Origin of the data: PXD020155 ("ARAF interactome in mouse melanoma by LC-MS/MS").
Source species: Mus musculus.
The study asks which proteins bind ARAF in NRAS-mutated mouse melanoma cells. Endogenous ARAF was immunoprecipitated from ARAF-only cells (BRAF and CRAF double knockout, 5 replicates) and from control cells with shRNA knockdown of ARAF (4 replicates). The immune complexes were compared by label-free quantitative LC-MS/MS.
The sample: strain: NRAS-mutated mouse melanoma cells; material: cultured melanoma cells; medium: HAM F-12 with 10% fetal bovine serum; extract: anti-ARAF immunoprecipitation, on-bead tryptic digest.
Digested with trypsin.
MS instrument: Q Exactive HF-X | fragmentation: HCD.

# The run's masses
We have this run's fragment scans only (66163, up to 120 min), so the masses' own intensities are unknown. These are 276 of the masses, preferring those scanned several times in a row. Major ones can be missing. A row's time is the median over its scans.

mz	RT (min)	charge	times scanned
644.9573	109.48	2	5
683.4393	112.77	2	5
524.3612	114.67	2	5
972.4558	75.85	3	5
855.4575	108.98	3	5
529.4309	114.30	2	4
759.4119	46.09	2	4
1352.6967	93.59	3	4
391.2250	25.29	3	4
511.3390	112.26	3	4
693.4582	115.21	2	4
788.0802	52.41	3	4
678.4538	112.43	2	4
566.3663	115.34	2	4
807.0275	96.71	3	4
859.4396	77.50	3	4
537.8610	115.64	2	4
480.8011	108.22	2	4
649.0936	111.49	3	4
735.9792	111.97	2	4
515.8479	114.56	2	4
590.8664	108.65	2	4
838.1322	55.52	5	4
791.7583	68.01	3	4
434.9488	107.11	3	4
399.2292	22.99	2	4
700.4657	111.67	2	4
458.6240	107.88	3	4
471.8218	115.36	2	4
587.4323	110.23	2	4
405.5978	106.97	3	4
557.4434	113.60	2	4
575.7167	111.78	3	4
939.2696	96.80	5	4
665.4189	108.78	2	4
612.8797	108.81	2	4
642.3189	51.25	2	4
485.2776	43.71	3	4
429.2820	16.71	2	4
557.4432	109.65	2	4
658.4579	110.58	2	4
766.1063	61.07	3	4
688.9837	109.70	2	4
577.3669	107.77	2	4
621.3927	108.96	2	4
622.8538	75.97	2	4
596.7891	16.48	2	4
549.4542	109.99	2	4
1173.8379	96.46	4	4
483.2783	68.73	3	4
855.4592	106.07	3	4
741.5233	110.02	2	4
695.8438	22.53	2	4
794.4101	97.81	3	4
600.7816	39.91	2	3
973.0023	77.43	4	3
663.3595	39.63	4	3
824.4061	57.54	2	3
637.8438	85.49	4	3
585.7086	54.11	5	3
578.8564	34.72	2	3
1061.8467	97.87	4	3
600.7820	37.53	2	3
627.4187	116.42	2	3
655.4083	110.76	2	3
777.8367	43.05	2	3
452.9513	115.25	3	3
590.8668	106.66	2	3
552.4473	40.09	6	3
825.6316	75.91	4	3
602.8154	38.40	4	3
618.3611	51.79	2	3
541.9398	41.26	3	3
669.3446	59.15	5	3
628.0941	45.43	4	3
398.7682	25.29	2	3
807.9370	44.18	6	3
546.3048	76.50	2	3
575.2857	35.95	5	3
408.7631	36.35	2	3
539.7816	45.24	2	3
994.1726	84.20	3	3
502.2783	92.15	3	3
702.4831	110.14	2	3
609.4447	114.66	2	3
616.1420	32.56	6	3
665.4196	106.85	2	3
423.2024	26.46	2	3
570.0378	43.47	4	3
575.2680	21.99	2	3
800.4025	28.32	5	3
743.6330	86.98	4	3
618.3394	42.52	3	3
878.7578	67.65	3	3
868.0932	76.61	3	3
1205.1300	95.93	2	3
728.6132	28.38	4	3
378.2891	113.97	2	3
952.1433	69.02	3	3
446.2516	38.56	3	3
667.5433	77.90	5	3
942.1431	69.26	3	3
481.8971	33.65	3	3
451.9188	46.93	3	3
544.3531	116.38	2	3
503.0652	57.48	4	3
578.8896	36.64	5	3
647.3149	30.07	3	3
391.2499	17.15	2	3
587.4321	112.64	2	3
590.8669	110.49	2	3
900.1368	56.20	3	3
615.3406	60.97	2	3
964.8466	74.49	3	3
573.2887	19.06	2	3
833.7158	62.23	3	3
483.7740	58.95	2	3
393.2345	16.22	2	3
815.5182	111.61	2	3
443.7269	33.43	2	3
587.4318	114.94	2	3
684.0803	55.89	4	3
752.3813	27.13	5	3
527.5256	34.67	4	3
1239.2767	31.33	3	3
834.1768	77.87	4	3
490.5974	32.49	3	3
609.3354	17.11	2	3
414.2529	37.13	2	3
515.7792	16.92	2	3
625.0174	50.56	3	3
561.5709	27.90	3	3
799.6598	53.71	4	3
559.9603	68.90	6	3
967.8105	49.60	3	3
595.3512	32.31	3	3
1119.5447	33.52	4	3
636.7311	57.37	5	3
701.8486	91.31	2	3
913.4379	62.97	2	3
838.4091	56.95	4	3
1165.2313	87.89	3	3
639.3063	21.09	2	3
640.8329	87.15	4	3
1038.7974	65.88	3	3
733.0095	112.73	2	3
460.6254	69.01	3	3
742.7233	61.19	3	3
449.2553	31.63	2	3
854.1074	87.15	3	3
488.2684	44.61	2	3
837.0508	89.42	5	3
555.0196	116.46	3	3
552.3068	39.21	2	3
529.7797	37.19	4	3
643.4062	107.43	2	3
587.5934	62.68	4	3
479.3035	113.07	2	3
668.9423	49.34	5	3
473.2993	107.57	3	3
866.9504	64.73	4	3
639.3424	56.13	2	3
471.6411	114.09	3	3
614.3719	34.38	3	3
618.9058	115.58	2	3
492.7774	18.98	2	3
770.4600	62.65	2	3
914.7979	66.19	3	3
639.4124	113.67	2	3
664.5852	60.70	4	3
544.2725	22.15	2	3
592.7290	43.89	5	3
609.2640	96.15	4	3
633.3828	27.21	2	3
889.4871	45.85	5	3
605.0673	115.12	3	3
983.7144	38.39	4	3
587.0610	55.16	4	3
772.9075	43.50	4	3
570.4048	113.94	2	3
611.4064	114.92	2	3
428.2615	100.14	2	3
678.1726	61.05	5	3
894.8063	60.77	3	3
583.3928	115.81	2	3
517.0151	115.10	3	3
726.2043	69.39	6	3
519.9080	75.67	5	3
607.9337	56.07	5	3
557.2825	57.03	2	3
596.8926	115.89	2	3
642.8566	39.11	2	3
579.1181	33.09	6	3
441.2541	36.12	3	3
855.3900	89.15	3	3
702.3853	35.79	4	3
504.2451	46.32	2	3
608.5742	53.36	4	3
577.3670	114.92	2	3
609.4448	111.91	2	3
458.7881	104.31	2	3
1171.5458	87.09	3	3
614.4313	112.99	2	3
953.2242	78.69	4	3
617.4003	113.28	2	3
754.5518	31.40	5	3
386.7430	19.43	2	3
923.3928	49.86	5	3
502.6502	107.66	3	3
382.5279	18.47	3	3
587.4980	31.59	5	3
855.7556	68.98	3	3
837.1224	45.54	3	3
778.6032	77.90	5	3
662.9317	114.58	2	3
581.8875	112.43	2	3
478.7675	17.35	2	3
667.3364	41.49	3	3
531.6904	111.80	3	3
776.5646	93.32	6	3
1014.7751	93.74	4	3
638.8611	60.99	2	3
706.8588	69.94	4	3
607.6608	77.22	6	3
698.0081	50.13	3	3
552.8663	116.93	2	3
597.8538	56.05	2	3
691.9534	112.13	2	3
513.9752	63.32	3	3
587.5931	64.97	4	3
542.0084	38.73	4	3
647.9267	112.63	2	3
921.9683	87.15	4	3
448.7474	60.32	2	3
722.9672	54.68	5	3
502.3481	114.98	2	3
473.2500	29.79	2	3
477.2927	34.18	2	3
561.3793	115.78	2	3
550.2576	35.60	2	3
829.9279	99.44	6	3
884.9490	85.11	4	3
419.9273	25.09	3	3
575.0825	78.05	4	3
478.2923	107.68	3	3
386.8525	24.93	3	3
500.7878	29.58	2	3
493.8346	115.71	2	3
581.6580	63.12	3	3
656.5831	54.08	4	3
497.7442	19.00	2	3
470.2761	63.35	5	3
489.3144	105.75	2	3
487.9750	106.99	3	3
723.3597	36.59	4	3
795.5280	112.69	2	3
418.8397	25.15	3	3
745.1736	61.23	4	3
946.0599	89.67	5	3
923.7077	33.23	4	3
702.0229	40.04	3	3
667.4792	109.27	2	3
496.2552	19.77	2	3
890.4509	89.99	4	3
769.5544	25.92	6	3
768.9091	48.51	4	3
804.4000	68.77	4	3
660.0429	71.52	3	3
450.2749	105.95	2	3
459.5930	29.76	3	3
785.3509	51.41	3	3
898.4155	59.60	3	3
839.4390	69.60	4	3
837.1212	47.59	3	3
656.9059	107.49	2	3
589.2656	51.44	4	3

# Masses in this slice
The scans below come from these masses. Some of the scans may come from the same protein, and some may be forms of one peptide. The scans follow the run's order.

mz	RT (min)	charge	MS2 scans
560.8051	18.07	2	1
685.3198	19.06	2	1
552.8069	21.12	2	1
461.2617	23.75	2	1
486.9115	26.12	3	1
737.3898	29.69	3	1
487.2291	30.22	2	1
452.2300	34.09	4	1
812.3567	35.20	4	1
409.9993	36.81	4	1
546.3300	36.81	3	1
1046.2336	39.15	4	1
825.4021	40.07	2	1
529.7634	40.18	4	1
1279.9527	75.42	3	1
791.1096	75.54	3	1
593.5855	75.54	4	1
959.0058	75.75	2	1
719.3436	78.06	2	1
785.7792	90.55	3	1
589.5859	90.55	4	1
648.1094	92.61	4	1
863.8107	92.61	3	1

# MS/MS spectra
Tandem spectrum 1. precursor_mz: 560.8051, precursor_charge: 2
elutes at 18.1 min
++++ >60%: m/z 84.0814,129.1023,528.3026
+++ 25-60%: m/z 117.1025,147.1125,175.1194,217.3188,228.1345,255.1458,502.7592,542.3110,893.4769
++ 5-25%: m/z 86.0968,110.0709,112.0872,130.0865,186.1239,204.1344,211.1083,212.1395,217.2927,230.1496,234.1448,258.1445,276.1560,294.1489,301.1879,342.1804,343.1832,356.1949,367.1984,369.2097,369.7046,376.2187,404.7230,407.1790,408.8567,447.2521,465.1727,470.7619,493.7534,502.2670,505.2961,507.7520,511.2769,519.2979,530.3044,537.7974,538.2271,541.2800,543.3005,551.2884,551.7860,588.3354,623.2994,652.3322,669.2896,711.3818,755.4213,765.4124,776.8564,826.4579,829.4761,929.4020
Peptide call: VQQLM[+15.9949]TKEK (confident, 99%)
Source protein: Eukaryotic translation initiation factor 4 gamma 3 (Eif4g3, Q80XI3)
Peak identities: {"Imm-K-NH3": 84.0814, "Imm-L/I": 86.0968, "y1-H2O": 129.1023, "y1-NH3": 130.0865, "y1": 147.1125, "b2-NH3": 211.1083, "b2": 228.1345, "y2-H2O": 258.1445, "y2": 276.1560, "b3": 356.1949, "y8-H2O^2": 502.2670, "y8-NH3^2": 502.7592, "y4": 505.2961, "y8^2": 511.2769, "y5-CH4SO": 588.3354, "y5": 652.3322, "y6": 765.4124, "y7-CH4SO": 829.4761, "y7": 893.4769}

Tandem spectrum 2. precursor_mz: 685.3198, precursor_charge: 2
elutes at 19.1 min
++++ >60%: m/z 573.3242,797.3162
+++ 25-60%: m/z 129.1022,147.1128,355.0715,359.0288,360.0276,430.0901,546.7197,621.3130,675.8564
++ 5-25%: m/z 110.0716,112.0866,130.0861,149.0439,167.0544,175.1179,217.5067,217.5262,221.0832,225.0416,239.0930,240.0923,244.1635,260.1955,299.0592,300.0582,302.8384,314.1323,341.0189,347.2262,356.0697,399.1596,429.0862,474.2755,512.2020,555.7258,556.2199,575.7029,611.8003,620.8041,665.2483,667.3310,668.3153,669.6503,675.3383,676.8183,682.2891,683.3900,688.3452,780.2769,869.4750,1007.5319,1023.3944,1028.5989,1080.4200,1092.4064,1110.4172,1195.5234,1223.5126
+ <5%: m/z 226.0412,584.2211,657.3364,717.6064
Peptide call: RDSHADDPESIK (probable, 90%)
Source protein: Eukaryotic translation initiation factor 4 gamma 3 (Eif4g3, Q80XI3)
Peak identities: {"Imm-H": 110.0716, "Imm-R-NH3": 112.0866, "y1-H2O": 129.1022, "y1-NH3": 130.0861, "y1": 147.1128, "y2": 260.1955, "internal PES": 314.1323, "y3": 347.2262, "b7^2": 399.1596, "b9^2": 512.2020, "b10-H2O^2": 546.7197, "b10^2": 555.7258, "y5": 573.3242, "b6-NH3": 665.2483, "prec-NH3^2": 676.8183, "b6": 682.2891, "y6": 688.3452, "b7-NH3": 780.2769, "b7": 797.3162, "b9": 1023.3944, "b10-H2O": 1092.4064, "b10": 1110.4172, "y11-H2O": 1195.5234, "b11": 1223.5126}

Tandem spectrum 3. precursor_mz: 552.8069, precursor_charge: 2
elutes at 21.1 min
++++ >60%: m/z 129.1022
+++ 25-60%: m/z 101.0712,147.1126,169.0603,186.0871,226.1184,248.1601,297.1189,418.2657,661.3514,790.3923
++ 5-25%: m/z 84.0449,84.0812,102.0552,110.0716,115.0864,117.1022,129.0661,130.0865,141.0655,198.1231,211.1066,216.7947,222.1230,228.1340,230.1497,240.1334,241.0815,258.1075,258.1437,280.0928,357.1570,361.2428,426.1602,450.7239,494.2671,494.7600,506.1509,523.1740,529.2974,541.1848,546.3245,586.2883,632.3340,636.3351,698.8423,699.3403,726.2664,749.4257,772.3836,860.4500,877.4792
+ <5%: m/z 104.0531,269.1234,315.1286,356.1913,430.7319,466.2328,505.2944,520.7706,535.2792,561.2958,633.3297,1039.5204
Against scan 1, the neutral mass is about 16.00 Da lighter. Shared peaks include scan 1's b2, b3, y1 and y4. Shifted by that mass: scan 1's y5 to 636.3351, y6 to 749.4257, y7 to 877.4792.
Peptide call: VQQLMTKEK (confident, 99%)
Source protein: Eukaryotic translation initiation factor 4 gamma 3 (Eif4g3, Q80XI3)
Peak identities: {"Imm-E-H2O": 84.0449, "Imm-K-NH3": 84.0812, "Imm-Q": 101.0712, "Imm-E": 102.0552, "Imm-M": 104.0531, "y1-H2O": 129.1022, "y1-NH3": 130.0865, "y1": 147.1126, "b2-NH3": 211.1066, "b2": 228.1340, "y2-H2O": 258.1437, "b3": 356.1913, "y7-NH3^2": 430.7319, "y8-H2O^2": 494.2671, "y8-NH3^2": 494.7600, "y4": 505.2944, "y5": 636.3351, "y6": 749.4257, "y7-NH3": 860.4500, "y7": 877.4792}

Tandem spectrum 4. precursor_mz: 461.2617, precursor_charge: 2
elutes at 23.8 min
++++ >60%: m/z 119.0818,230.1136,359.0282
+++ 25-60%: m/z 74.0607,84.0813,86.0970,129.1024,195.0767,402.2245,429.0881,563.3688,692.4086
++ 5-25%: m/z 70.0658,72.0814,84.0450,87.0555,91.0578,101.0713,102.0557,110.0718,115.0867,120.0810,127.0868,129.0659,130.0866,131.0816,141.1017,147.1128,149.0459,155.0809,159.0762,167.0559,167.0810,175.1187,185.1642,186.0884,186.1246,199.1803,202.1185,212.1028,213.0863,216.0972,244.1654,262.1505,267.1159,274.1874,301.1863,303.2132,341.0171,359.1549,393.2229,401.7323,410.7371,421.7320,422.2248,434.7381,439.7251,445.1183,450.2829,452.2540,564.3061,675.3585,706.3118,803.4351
Peptide call: TQELFRK (confident, 99%)
Source protein: Eukaryotic translation initiation factor 4 gamma 3 (Eif4g3, Q80XI3)
Peak identities: {"a1": 74.0607, "Imm-E-H2O": 84.0450, "Imm-K-NH3": 84.0813, "Imm-L/I": 86.0970, "Imm-Q": 101.0713, "Imm-E": 102.0557, "Imm-F": 120.0810, "y1-H2O": 129.1024, "y1-NH3": 130.0866, "y1": 147.1128, "a2": 202.1185, "b2-H2O": 212.1028, "b2-NH3": 213.0863, "b2": 230.1136, "y2": 303.2132, "b3": 359.1549, "y6-H2O^2": 401.7323, "y6-NH3^2": 402.2245, "y6^2": 410.7371, "y3": 450.2829, "prec-H2O^2": 452.2540, "y4": 563.3688, "y5": 692.4086, "y6-NH3": 803.4351}

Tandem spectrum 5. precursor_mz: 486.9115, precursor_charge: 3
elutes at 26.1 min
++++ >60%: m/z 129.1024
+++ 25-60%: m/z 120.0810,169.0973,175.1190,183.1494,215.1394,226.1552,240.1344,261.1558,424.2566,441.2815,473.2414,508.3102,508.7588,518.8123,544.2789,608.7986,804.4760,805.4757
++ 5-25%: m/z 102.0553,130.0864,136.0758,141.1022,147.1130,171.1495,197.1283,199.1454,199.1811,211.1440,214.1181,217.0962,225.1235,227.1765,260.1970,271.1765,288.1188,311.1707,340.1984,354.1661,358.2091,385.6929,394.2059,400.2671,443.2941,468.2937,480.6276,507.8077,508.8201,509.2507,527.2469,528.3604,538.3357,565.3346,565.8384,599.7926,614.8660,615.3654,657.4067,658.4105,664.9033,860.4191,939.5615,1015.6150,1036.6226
Peptide call: ELEAASAPEERTR (confident, 99%)
Source protein: Eukaryotic translation initiation factor 4 gamma 3 (Eif4g3, Q80XI3)
Peak identities: {"a1": 102.0553, "y1": 175.1190, "a2": 215.1394, "b2-H2O": 225.1235, "b3-H2O": 354.1661, "y6-NH3^2": 385.6929, "y6^2": 394.2059, "y8^2": 473.2414, "y9^2": 508.7588, "y10^2": 544.2789, "y11-H2O^2": 599.7926, "y11^2": 608.7986}
Likely also present: KVVNPLFEKRPK (3+, m/z 485.63): y1 147.1130, y3 400.2671, b4 441.2815, y4 528.3604, b5 538.3357, y5 657.4067, y6 804.4760

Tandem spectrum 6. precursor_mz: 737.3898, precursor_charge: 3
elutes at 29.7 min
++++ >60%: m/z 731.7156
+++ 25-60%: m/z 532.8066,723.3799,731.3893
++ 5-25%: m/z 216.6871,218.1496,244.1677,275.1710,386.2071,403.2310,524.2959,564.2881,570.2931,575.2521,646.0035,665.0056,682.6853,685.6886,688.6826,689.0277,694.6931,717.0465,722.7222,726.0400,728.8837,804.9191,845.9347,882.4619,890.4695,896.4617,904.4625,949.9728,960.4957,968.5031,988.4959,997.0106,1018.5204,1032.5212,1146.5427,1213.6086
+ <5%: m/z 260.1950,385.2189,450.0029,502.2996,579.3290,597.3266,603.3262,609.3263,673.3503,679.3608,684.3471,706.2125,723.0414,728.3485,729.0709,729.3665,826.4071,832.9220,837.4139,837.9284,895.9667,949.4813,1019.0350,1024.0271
Peptide call: RRPGVQRVDEGGWNTVQGAK (probable, 90%)
Source protein: Eukaryotic translation initiation factor 4 gamma 3 (Eif4g3, Q80XI3)
Peak identities: {"y2": 218.1496, "y3": 275.1710, "y4-H2O": 385.2189, "y4-NH3": 386.2071, "y4": 403.2310, "y5": 502.2996, "b9-NH3^2": 524.2959, "b9^2": 532.8066, "b10^2": 597.3266, "prec-H2O^3": 731.3893, "prec-NH3^3": 731.7156, "b15-H2O^2": 845.9347, "b16-NH3^2": 895.9667, "b16-NH3^2 iso1": 896.4617, "b16^2": 904.4625, "y18^2": 949.4813, "y9": 960.4957, "b17^2": 968.5031, "b18-NH3^2": 988.4959, "b18^2": 997.0106, "y19-H2O^2": 1018.5204, "y19-NH3^2": 1019.0350, "b19-NH3^2": 1024.0271, "b19^2": 1032.5212, "y11": 1146.5427}

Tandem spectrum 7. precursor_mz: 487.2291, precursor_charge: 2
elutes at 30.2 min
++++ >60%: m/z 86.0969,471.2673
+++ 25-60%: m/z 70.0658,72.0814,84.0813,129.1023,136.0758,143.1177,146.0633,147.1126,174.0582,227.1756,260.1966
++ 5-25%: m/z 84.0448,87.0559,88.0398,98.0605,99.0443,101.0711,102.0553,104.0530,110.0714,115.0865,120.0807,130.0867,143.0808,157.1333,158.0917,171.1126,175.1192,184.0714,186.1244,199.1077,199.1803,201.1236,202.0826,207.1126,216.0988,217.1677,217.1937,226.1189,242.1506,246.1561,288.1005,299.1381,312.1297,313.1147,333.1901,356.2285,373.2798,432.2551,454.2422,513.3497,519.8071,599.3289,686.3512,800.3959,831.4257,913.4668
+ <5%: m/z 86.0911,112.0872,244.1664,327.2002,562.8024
Peptide call: [+42.0106]-MNSQPQAR (confident, 99%)
Source protein: Eukaryotic translation initiation factor 4 gamma 3 (Eif4g3, Q80XI3)
Peak identities: {"Imm-P": 70.0658, "Imm-Q-NH3": 84.0448, "Imm-N": 87.0559, "Imm-Q": 101.0711, "Imm-M": 104.0530, "Imm-R-NH3": 112.0872, "a1": 146.0633, "y1-NH3": 158.0917, "b1": 174.0582, "y1": 175.1192, "y2": 246.1561, "b2": 288.1005, "y4-NH3": 454.2422, "y4": 471.2673, "y5": 599.3289, "y6": 686.3512, "y7": 800.3959}
Likely also present: AVAAPTKGKPPVPNSTVSAR (4+, m/z 487.78): b2 171.1126, b3 242.1506, y3 333.1901, y4 432.2551, y8 831.4257

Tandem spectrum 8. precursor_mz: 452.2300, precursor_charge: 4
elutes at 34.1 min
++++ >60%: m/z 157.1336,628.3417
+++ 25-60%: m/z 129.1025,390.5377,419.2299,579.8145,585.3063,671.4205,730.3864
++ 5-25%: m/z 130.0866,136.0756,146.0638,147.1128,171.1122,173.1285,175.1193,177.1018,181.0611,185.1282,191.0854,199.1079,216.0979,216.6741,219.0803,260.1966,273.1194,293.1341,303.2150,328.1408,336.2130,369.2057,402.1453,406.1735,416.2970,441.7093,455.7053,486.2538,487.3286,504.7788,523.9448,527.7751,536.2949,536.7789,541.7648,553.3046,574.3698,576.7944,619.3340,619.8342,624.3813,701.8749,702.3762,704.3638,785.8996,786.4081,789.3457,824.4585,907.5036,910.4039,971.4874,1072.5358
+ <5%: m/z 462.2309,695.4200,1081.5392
Peptide call: MSQGFPSERDPSALKR (confident, 99%)
Source protein: Eukaryotic translation initiation factor 4 gamma 3 (Eif4g3, Q80XI3)
Peak identities: {"y1": 175.1193, "a2": 191.0854, "b2": 219.0803, "internal SQG": 273.1194, "y2": 303.2150, "y6^2": 336.2130, "y3": 416.2970, "y11^3": 419.2299, "y4": 487.3286, "y9^2": 536.2949, "y5": 574.3698, "y10^2": 579.8145, "y11-H2O^2": 619.3340, "y11-NH3^2": 619.8342, "y11^2": 628.3417, "y6": 671.4205, "y12^2": 701.8749, "y12^2 iso1": 702.3762, "y13^2": 730.3864, "y14-NH3^2": 785.8996, "y14-NH3^2 iso1": 786.4081}

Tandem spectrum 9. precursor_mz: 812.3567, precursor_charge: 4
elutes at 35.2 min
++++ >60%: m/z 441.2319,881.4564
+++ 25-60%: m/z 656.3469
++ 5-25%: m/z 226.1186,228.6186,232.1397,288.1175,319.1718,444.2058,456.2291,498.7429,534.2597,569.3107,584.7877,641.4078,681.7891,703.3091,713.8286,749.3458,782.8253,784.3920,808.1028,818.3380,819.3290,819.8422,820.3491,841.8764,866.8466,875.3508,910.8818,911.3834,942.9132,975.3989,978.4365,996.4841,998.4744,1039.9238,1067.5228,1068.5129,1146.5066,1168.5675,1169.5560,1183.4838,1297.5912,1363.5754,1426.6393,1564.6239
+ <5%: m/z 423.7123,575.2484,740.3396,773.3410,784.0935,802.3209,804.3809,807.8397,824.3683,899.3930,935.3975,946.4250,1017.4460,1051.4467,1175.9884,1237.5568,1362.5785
Peptide call: DAKEMQDKAESESDGQAEETADPQSLHSGR (confident, 99%)
Source protein: Eukaryotic translation initiation factor 4 gamma 3 (Eif4g3, Q80XI3)
Peak identities: {"internal PQ": 226.1186, "y4^2": 228.6186, "y2": 232.1397, "internal AES": 288.1175, "y3": 319.1718, "y8^2": 441.2319, "b4": 444.2058, "y4": 456.2291, "y9^2": 498.7429, "y10^2": 534.2597, "y5": 569.3107, "b5": 575.2484, "y11^2": 584.7877, "y6": 656.3469, "b12^2": 681.7891, "b6": 703.3091, "y13^2": 713.8286, "y14-H2O^2": 740.3396, "y14^2": 749.3458, "b14^2": 782.8253, "y7": 784.3920, "b15-H2O^2": 802.3209, "y15-H2O^2": 804.3809, "prec-H2O^4": 807.8397, "prec-NH3^4": 808.1028, "b7": 818.3380, "y16^2": 841.8764, "b16-NH3^2": 866.8466, "b16^2": 875.3508, "y8": 881.4564, "y17^2": 899.3930, "b17^2": 910.8818, "b17^2 iso1": 911.3834, "y18^2": 942.9132, "b8": 946.4250, "b18^2": 975.3989, "y9": 996.4841, "b19^2": 1039.9238, "y10": 1067.5228, "b10": 1146.5066, "y11": 1168.5675, "b22^2": 1183.4838, "y12": 1297.5912, "b12": 1362.5785, "b12 iso1": 1363.5754, "y13": 1426.6393, "b14": 1564.6239}

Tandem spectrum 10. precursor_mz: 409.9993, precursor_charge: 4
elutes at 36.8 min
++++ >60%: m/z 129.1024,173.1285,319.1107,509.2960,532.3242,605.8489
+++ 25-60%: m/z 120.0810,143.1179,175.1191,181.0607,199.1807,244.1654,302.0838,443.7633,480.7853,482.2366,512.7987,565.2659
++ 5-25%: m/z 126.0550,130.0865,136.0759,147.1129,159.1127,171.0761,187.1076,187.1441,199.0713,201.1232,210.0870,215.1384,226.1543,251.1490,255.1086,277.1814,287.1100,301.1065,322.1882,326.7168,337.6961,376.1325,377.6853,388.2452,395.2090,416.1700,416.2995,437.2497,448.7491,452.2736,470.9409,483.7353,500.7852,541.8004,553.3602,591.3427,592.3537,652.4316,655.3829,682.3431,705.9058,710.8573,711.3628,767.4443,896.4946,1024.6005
Peptide call: IITVSVKEDVHLRK (confident, 99%)
Source protein: Eukaryotic translation initiation factor 4 gamma 3 (Eif4g3, Q80XI3)
Peak identities: {"y1-H2O": 129.1024, "y1-NH3": 130.0865, "y1": 147.1129, "a2": 199.1807, "y4^2": 277.1814, "y5^2": 326.7168, "y3": 416.2995, "y7^2": 448.7491, "y12^3": 470.9409, "y8^2": 512.7987, "y4": 553.3602, "y10^2": 605.8489, "y5": 652.4316, "y11^2": 655.3829, "y12^2": 705.9058, "y6": 767.4443, "y7": 896.4946, "y8": 1024.6005}

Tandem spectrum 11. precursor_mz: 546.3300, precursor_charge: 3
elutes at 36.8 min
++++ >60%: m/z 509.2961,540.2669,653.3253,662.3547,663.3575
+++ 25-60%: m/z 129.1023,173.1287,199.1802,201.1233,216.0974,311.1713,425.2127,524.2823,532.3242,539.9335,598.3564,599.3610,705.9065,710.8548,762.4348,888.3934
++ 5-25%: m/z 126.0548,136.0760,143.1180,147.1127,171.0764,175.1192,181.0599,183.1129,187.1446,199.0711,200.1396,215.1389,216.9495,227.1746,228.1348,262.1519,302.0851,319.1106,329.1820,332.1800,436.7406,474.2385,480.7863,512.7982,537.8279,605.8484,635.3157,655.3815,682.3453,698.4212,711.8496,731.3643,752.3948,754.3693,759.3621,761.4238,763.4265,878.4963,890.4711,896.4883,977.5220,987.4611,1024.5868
The same neutral mass as scan 10, at another charge and at about the same time. The peaks in common include that scan's y1, y7, y8, y8^2, y10^2, y11^2 and y12^2.
Peptide call: IITVSVKEDVHLRK (confident, 99%)
Source protein: Eukaryotic translation initiation factor 4 gamma 3 (Eif4g3, Q80XI3)
Peak identities: {"y1-H2O": 129.1023, "y1": 147.1127, "a2": 199.1802, "y3-NH3^2": 200.1396, "b2": 227.1746, "y8^2": 512.7982, "y10^2": 605.8484, "y11^2": 655.3815, "y12^2": 705.9065, "y7": 896.4883, "y8": 1024.5868}

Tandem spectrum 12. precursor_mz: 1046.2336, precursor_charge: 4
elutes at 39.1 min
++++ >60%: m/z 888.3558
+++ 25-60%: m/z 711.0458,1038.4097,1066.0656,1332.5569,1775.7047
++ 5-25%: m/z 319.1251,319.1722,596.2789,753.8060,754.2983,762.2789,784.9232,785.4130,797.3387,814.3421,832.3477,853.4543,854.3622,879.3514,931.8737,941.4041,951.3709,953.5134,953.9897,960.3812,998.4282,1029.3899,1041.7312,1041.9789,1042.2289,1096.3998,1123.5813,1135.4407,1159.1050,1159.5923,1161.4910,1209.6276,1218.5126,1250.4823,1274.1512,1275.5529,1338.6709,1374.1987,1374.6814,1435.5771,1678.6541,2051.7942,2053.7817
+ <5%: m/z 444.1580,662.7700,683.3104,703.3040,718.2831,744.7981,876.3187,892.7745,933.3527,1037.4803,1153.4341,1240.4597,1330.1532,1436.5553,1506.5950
Peptide call: EMQDKAESESDGQAEETADPQSLHSGRSPAPVQTATTAPK (probable, 90%)
Source protein: Eukaryotic translation initiation factor 4 gamma 3 (Eif4g3, Q80XI3)
Peak identities: {"b6": 703.3040, "y21^3": 711.0458, "b13^2": 718.2831, "b14-H2O^2": 744.7981, "b14^2": 753.8060, "y16^2": 784.9232, "b7-H2O": 814.3421, "b7": 832.3477, "y17^2": 853.4543, "y26^3": 892.7745, "b17^2": 933.3527, "y19^2": 953.5134, "b18-NH3^2": 960.3812, "prec-H2O^4": 1041.7312, "prec-NH3^4": 1041.9789, "prec-NH3^4 iso1": 1042.2289, "y21^2": 1066.0656, "y22^2": 1123.5813, "b10": 1135.4407, "y23^2": 1159.1050, "y24^2": 1209.6276, "b11": 1250.4823, "y25^2": 1274.1512, "y26-NH3^2": 1330.1532, "y26^2": 1338.6709, "y27^2": 1374.1987, "b13": 1435.5771, "b14": 1506.5950, "b19": 2051.7942}

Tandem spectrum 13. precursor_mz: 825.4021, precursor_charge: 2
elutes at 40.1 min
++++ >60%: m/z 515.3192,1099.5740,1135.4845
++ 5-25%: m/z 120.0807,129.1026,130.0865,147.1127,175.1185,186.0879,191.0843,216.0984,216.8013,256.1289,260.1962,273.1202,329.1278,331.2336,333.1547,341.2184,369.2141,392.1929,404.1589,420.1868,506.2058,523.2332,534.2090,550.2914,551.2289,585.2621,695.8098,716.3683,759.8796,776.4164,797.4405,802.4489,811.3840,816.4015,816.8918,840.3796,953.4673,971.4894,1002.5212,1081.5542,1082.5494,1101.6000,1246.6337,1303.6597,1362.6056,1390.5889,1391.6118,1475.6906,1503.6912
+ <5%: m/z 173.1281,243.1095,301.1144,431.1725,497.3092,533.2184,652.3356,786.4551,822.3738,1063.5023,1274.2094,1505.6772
Relative to scan 8, the neutral mass is about 156.10 Da lighter. Shifted by that mass, divided by the ion's charge: that scan's y2 to 147.1127 (y1 here), y3 to 260.1962 (y2 here), y4 to 331.2336 (y3 here), y6 to 515.3192 (y5 here), y11^2 to 550.2914 (y10^2 here).
Peptide call: MSQGFPSERDPSALK (confident, 99%)
Source protein: Eukaryotic translation initiation factor 4 gamma 3 (Eif4g3, Q80XI3)
Peak identities: {"Imm-F": 120.0807, "y1-H2O": 129.1026, "y1-NH3": 130.0865, "y1": 147.1127, "internal QG": 186.0879, "a2": 191.0843, "internal SQ": 216.0984, "internal PSA": 256.1289, "y2": 260.1962, "internal SQG": 273.1202, "b3-H2O": 329.1278, "y3": 331.2336, "internal QGF": 333.1547, "internal PSAL": 369.2141, "b4": 404.1589, "internal SQGF": 420.1868, "y5-H2O": 497.3092, "y5": 515.3192, "a5": 523.2332, "b5-H2O": 533.2184, "y10^2": 550.2914, "b5": 551.2289, "internal PSERD": 585.2621, "y12^2": 652.3356, "b13^2": 695.8098, "y13^2": 716.3683, "y14^2": 759.8796, "y7": 786.4551, "prec-H2O^2": 816.4015, "prec-NH3^2": 816.8918, "y9": 1002.5212, "y10-H2O": 1081.5542, "y10-NH3": 1082.5494, "y10": 1099.5740, "b10": 1135.4845, "y11": 1246.6337, "y12": 1303.6597, "a14": 1475.6906, "b14": 1503.6912}

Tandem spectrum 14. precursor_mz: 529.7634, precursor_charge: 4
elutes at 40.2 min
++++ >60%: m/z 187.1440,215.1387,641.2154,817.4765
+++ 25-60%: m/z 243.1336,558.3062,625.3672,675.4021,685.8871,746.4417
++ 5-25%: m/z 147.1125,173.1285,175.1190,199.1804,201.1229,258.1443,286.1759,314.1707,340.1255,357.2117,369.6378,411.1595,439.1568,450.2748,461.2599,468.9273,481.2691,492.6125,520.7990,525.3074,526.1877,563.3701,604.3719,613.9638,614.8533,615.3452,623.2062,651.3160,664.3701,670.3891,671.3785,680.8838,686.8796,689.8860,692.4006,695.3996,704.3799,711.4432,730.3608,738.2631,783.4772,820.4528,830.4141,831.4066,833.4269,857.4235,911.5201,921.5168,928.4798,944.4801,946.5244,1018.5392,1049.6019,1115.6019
Against scan 4, this peptide measures about 1194.52 Da heavier. The peaks in common include scan 4's y1, y3, y4 and y5.
Peptide call: DSHADDPESIKTQELFRK (confident, 99%)
Source protein: Eukaryotic translation initiation factor 4 gamma 3 (Eif4g3, Q80XI3)
Peak identities: {"y1": 147.1125, "b3": 340.1255, "b7^2": 369.6378, "b4": 411.1595, "internal HADD": 439.1568, "y3": 450.2748, "y7^2": 461.2599, "y12^3": 492.6125, "y8^2": 525.3074, "b5": 526.1877, "y4": 563.3701, "b6-H2O": 623.2062, "y10^2": 625.3672, "b6": 641.2154, "y11-H2O^2": 680.8838, "y11^2": 689.8860, "y5": 692.4006, "b7": 738.2631, "y6": 820.4528, "y7": 921.5168, "y8": 1049.6019}
Likely also present: LEAAATALATK (2+, m/z 530.31): b2 243.1336, b3 314.1707, y7 675.4021, y8 746.4417, y9 817.4765, y10 946.5244

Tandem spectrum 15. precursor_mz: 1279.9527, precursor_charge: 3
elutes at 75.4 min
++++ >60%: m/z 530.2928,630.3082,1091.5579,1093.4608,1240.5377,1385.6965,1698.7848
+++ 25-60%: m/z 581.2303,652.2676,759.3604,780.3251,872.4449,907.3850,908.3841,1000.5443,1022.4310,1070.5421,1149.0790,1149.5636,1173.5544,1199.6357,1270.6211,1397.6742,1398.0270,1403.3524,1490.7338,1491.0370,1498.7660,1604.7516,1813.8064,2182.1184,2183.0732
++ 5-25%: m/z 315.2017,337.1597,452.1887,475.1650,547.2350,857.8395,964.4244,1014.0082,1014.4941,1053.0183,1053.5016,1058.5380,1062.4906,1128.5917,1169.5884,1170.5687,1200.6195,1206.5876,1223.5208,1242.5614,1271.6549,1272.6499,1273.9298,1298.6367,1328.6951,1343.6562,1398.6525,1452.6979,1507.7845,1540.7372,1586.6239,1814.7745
Peptide call: EQTRTPDEVLEAEAEPKAEEELAVDSVLEPEQEK (probable, 90%)
Source protein: Eukaryotic translation initiation factor 4 gamma 3 (Eif4g3, Q80XI3)
Peak identities: {"y5": 630.3082, "y6": 759.3604, "y7": 872.4449, "b19-H2O^2": 1053.5016, "y9": 1058.5380, "b19^2": 1062.4906, "y19^2": 1070.5421, "b10": 1169.5884, "y21^2": 1170.5687, "y10": 1173.5544, "y23^2": 1270.6211, "y11": 1272.6499, "prec-H2O^3": 1273.9298, "b11": 1298.6367, "y12": 1343.6562, "b29^2": 1604.7516, "b15": 1698.7848}

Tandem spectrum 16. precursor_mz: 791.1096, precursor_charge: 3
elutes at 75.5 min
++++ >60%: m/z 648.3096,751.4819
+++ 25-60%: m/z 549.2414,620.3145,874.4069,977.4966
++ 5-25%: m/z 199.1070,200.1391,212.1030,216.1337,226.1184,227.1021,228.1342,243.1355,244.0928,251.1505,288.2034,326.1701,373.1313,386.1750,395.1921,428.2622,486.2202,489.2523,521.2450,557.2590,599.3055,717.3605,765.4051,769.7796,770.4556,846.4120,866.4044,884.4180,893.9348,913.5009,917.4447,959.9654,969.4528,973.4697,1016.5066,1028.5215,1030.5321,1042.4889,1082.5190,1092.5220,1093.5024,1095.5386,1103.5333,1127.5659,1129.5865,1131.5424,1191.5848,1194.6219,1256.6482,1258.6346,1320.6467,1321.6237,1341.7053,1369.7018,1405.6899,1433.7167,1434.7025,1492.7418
Peptide call: GGGISM[+15.9949]RELIVEFSKPLLPVGR (probable, 90%)
Source protein: a variant or close relative of Eukaryotic translation initiation factor 4 gamma 3 (Eif4g3, Q80XI3)
Peak identities: {"y4": 428.2622, "y7": 751.4819, "b9": 917.4447, "b10": 1030.5321, "b11": 1129.5865, "b12": 1258.6346, "b13-CH4SO": 1341.7053, "b13": 1405.6899, "b14": 1492.7418}
Likely also present: RDNYVPEVSALDQEIIEVDPDTKEM[+15.9949]LK (4+, m/z 791.39): b3 386.1750, b4 549.2414, b5 648.3096, b7 874.4069, b8 973.4697, y8 977.4966, y9 1092.5220, b10 1131.5424, y10 1191.5848, y12 1433.7167

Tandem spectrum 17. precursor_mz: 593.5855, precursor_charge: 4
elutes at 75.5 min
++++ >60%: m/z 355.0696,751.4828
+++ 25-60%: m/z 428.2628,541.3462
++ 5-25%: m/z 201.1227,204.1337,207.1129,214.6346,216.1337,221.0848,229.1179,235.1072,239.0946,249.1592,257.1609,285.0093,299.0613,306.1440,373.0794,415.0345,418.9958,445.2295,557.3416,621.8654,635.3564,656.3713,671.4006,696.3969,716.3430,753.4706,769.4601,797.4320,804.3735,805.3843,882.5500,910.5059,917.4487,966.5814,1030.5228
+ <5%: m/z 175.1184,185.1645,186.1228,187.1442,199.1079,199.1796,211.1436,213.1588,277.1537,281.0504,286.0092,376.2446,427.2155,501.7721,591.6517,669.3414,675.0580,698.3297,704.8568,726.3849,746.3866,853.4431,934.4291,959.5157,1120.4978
The same neutral mass as scan 16, in a different charge state and at about the same time. Recurring here: scan 16's b9, b10, y4 and y7.
Peptide call: GGGISM[+15.9949]RELIVEFSKPLLPVGR (probable, 90%)
Source protein: a variant or close relative of Eukaryotic translation initiation factor 4 gamma 3 (Eif4g3, Q80XI3)
Peak identities: {"y1": 175.1184, "y4^2": 214.6346, "y7^2": 376.2446, "y4": 428.2628, "y5": 541.3462, "y10^2": 557.3416, "y11^2": 621.8654, "y12^2": 671.4006, "y18^3": 696.3969, "y7": 751.4828, "b8": 804.3735, "b9": 917.4487, "b10": 1030.5228}

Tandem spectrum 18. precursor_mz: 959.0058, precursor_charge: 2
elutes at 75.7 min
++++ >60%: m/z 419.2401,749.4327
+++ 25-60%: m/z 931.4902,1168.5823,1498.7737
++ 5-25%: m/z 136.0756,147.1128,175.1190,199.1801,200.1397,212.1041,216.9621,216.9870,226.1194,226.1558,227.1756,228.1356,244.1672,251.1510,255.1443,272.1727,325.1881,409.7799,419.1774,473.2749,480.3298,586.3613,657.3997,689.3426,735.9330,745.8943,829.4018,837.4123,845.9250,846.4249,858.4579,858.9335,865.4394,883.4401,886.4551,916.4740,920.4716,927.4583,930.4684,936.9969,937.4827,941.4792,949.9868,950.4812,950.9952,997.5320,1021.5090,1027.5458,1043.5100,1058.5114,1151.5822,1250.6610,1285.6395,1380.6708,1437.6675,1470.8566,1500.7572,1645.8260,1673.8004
Peptide call: ILPRGPDFTPAFADFPR (confident, 99%)
Source protein: Eukaryotic translation initiation factor 4 gamma 3 (Eif4g3, Q80XI3)
Peak identities: {"y1": 175.1190, "a2": 199.1801, "b2": 227.1756, "y2-NH3": 255.1443, "y2": 272.1727, "y3": 419.2401, "b4": 480.3298, "b7": 749.4327, "y15-NH3^2": 837.4123, "y15^2": 845.9250, "y15^2 iso1": 846.4249, "y8": 920.4716, "prec-H2O^2": 949.9868, "prec-NH3^2": 950.4812, "y9": 1021.5090, "y10": 1168.5823, "y12": 1380.6708, "y13": 1437.6675, "b14": 1498.7737, "b15": 1645.8260, "y15-NH3": 1673.8004}

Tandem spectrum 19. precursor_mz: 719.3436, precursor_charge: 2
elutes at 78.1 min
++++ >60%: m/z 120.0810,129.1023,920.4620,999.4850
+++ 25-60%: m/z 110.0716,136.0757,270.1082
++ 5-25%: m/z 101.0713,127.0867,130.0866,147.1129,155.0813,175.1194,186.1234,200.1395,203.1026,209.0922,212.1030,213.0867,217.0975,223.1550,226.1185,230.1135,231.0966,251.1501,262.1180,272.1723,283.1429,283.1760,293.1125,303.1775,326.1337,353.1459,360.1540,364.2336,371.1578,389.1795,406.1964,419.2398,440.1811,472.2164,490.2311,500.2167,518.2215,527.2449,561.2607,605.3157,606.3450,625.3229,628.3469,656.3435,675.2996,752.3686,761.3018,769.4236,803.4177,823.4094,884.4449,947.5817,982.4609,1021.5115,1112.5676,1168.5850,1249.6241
Relative to scan 18, this peptide measures about 479.32 Da lighter. Shared peaks include that scan's y1, y2, y3, y8, y9 and y10. Shifted by that mass: scan 18's b7 to 270.1082 (b3 here).
Peptide call: GPDFTPAFADFPR (confident, 99%)
Source protein: Eukaryotic translation initiation factor 4 gamma 3 (Eif4g3, Q80XI3)
Peak identities: {"Imm-F": 120.0810, "a2": 127.0867, "b2": 155.0813, "y1": 175.1194, "b3": 270.1082, "y2": 272.1723, "internal PDF": 360.1540, "y3": 419.2398, "a5": 490.2311, "b5-H2O": 500.2167, "b5": 518.2215, "y6": 752.3686, "y7": 823.4094, "y8": 920.4620, "y9": 1021.5115, "y10": 1168.5850}
Likely also present: FNKEQQNAFYEILHLPNLNEEQR (4+, m/z 719.36): b2 262.1180, y2 303.1775, y4 561.2607, y8 999.4850, y9 1112.5676, y10 1249.6241

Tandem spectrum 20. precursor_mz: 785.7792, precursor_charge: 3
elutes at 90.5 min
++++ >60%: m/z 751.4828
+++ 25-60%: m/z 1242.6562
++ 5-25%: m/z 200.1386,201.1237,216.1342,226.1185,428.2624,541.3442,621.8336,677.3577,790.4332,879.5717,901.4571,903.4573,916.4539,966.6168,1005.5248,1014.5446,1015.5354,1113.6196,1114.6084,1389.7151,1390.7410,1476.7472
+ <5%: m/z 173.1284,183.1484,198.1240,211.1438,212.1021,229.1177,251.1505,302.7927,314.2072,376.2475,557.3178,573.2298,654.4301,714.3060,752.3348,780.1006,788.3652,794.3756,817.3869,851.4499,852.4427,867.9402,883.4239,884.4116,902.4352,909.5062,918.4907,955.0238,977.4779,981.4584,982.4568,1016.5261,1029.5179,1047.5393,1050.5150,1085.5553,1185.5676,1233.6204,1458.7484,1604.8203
Relative to scan 16, this peptide measures about 15.99 Da lighter. Recurring here: that scan's y4 and y7. Moved by the same mass: scan 16's b9 to 901.4571, b10 to 1014.5446, b11 to 1113.6196, b12 to 1242.6562, b13 to 1389.7151.
Peptide call: GGGISMRELIVEFSKPLLPVGR (confident, 99%)
Source protein: a variant or close relative of Eukaryotic translation initiation factor 4 gamma 3 (Eif4g3, Q80XI3)
Peak identities: {"internal IS-CO": 173.1284, "internal PL-CO": 183.1484, "internal SK-H2O": 198.1240, "internal IS": 201.1237, "internal PL": 211.1438, "internal SK": 216.1342, "internal VE": 229.1177, "y7^2": 376.2475, "y4": 428.2624, "y5": 541.3442, "b11^2": 557.3178, "b12^2": 621.8336, "y6": 654.4301, "y7": 751.4828, "prec-NH3^3": 780.1006, "b8": 788.3652, "b16^2": 851.4499, "y8": 879.5717, "b9": 901.4571, "y9": 966.6168, "b10": 1014.5446, "b11": 1113.6196, "b12": 1242.6562, "b13": 1389.7151, "b14-H2O": 1458.7484, "b14": 1476.7472, "b15": 1604.8203}

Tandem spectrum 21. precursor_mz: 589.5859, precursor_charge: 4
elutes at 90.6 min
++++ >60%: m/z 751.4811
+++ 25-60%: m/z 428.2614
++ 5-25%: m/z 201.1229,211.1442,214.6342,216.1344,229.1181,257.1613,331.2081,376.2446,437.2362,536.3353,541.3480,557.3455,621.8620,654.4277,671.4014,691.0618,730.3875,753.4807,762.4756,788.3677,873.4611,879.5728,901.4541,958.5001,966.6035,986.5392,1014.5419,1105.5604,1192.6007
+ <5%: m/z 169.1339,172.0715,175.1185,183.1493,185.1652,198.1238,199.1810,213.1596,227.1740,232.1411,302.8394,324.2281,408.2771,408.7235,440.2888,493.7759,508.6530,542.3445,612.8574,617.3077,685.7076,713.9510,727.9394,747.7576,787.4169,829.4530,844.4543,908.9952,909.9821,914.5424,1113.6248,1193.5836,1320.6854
Same neutral mass as scan 20, at another charge and at about the same time. Recurring here: that scan's b10, y4, y5, y6, y7, y7^2, y8 and y9.
Peptide call: GGGISMRELIVEFSKPLLPVGR (confident, 99%)
Source protein: a variant or close relative of Eukaryotic translation initiation factor 4 gamma 3 (Eif4g3, Q80XI3)
Peak identities: {"b3": 172.0715, "y1": 175.1185, "internal PL-CO": 183.1493, "internal IV-CO": 185.1652, "internal SK-H2O": 198.1238, "internal LI-CO": 199.1810, "internal IS": 201.1229, "internal PL": 211.1442, "internal IV": 213.1596, "y4^2": 214.6342, "internal SK": 216.1344, "internal LI": 227.1740, "internal VE": 229.1181, "y2": 232.1411, "internal PLL": 324.2281, "y3": 331.2081, "y7^2": 376.2446, "y4": 428.2614, "y8^2": 440.2888, "y5": 541.3480, "y10^2": 557.3455, "y11-H2O^2": 612.8574, "y11^2": 621.8620, "y6": 654.4277, "y12^2": 671.4014, "y18^3": 691.0618, "y13^2": 727.9394, "y20^3": 747.7576, "y7": 751.4811, "b8": 788.3677, "a9": 873.4611, "y8": 879.5728, "b9": 901.4541, "y9": 966.6035, "a10": 986.5392, "b10": 1014.5419}

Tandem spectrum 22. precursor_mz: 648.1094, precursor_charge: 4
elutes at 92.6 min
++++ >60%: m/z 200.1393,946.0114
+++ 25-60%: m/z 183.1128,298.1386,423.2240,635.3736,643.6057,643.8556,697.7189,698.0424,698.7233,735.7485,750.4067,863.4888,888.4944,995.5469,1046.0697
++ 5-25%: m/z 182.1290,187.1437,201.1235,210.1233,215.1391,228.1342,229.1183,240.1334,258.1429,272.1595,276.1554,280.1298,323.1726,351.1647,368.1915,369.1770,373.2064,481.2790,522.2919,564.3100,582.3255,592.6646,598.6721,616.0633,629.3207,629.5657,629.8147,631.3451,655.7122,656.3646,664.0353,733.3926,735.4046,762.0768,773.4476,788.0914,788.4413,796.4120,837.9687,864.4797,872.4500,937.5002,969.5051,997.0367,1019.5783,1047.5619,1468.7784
Peptide call: QVSALTVDTEERLKGVIDLVFEK (confident, 99%)
Source protein: Eukaryotic translation initiation factor 4 gamma 3 (Eif4g3, Q80XI3)
Peak identities: {"internal TV-H2O": 183.1128, "internal LT-CO": 187.1437, "a2": 200.1393, "internal TV": 201.1235, "b2-H2O": 210.1233, "internal LT": 215.1391, "b2": 228.1342, "internal ID": 229.1183, "y2-H2O": 258.1429, "internal SAL": 272.1595, "y2": 276.1554, "b3-NH3": 298.1386, "b4-H2O": 368.1915, "b4-NH3": 369.1770, "internal SALT": 373.2064, "y3": 423.2240, "b5-H2O": 481.2790, "y4": 522.2919, "b6-H2O": 582.3255, "y15^3": 592.6646, "y5": 635.3736, "prec-H2O^4": 643.6057, "prec-NH3^4": 643.8556, "y17^3": 664.0353, "y18^3": 697.7189, "y19^3": 735.4046, "y6": 750.4067, "y13^2": 773.4476, "y21^3": 788.0914, "b8-H2O": 796.4120, "y14^2": 837.9687, "y7": 863.4888, "y15^2": 888.4944, "y16-NH3^2": 937.5002, "y16^2": 946.0114, "b18-NH3^2": 969.5051, "y17^2": 995.5469, "y9": 1019.5783, "y18^2": 1046.0697}

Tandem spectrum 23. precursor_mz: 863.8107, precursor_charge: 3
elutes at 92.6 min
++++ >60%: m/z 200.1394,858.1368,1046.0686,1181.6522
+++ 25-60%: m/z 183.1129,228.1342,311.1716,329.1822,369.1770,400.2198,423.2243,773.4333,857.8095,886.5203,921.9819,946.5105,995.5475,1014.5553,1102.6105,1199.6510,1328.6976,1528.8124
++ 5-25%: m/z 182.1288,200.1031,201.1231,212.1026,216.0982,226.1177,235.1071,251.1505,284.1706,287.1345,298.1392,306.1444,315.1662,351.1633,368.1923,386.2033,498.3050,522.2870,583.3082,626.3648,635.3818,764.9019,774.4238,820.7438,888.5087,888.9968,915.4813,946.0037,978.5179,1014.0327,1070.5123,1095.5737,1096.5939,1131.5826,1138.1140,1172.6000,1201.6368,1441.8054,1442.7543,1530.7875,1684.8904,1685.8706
The same neutral mass as scan 22, at another charge and at about the same time. Shared peaks include scan 22's b2, y3, y4, y5, y15^2, y16^2, y17^2 and y18^2.
Peptide call: QVSALTVDTEERLKGVIDLVFEK (confident, 99%)
Source protein: Eukaryotic translation initiation factor 4 gamma 3 (Eif4g3, Q80XI3)
Peak identities: {"internal TV-H2O": 183.1129, "a2": 200.1394, "internal TV": 201.1231, "b2": 228.1342, "b3-NH3": 298.1392, "b3": 315.1662, "b4-H2O": 368.1923, "b4-NH3": 369.1770, "b4": 386.2033, "y3": 423.2243, "y4": 522.2870, "b6-NH3": 583.3082, "y5": 635.3818, "prec-H2O^3": 857.8095, "prec-NH3^3": 858.1368, "y15^2": 888.5087, "b9": 915.4813, "y16^2": 946.0037, "y16^2 iso1": 946.5105, "y17^2": 995.5475, "y18^2": 1046.0686, "y19^2": 1102.6105, "y20^2": 1138.1140, "y21^2": 1181.6522, "b13": 1442.7543}

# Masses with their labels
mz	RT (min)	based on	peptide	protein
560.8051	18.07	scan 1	VQQLM[+15.9949]TKEK	Eif4g3
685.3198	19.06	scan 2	RDSHADDPESIK	Eif4g3
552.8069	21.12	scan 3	VQQLMTKEK	Eif4g3
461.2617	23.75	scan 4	TQELFRK	Eif4g3
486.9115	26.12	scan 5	ELEAASAPEERTR	Eif4g3
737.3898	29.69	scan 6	RRPGVQRVDEGGWNTVQGAK	Eif4g3
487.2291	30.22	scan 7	[+42.0106]-MNSQPQAR	Eif4g3
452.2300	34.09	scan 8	MSQGFPSERDPSALKR	Eif4g3
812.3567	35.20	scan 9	DAKEMQDKAESESDGQAEETADPQSLHSGR	Eif4g3
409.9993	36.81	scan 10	IITVSVKEDVHLRK	Eif4g3
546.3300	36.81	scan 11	IITVSVKEDVHLRK	Eif4g3
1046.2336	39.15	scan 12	EMQDKAESESDGQAEETADPQSLHSGRSPAPVQTATTAPK	Eif4g3
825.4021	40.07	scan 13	MSQGFPSERDPSALK	Eif4g3
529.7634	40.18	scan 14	DSHADDPESIKTQELFRK	Eif4g3
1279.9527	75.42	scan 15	EQTRTPDEVLEAEAEPKAEEELAVDSVLEPEQEK	Eif4g3
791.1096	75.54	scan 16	GGGISM[+15.9949]RELIVEFSKPLLPVGR	a variant or close relative of Eif4g3
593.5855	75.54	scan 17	GGGISM[+15.9949]RELIVEFSKPLLPVGR	a variant or close relative of Eif4g3
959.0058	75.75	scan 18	ILPRGPDFTPAFADFPR	Eif4g3
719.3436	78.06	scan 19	GPDFTPAFADFPR	Eif4g3
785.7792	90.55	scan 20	GGGISMRELIVEFSKPLLPVGR	a variant or close relative of Eif4g3
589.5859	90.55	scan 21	GGGISMRELIVEFSKPLLPVGR	a variant or close relative of Eif4g3
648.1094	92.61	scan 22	QVSALTVDTEERLKGVIDLVFEK	Eif4g3
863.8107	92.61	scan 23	QVSALTVDTEERLKGVIDLVFEK	Eif4g3

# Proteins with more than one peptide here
- Scans 1, 2, 3, 4, 5, 6, 7, 8, 9, 10, 11, 12, 13, 14, 15, 16, 17, 18, 19, 20, 21, 22 and 23: 17 peptides of Eukaryotic translation initiation factor 4 gamma 3 (Eif4g3, Q80XI3) or of its close relatives.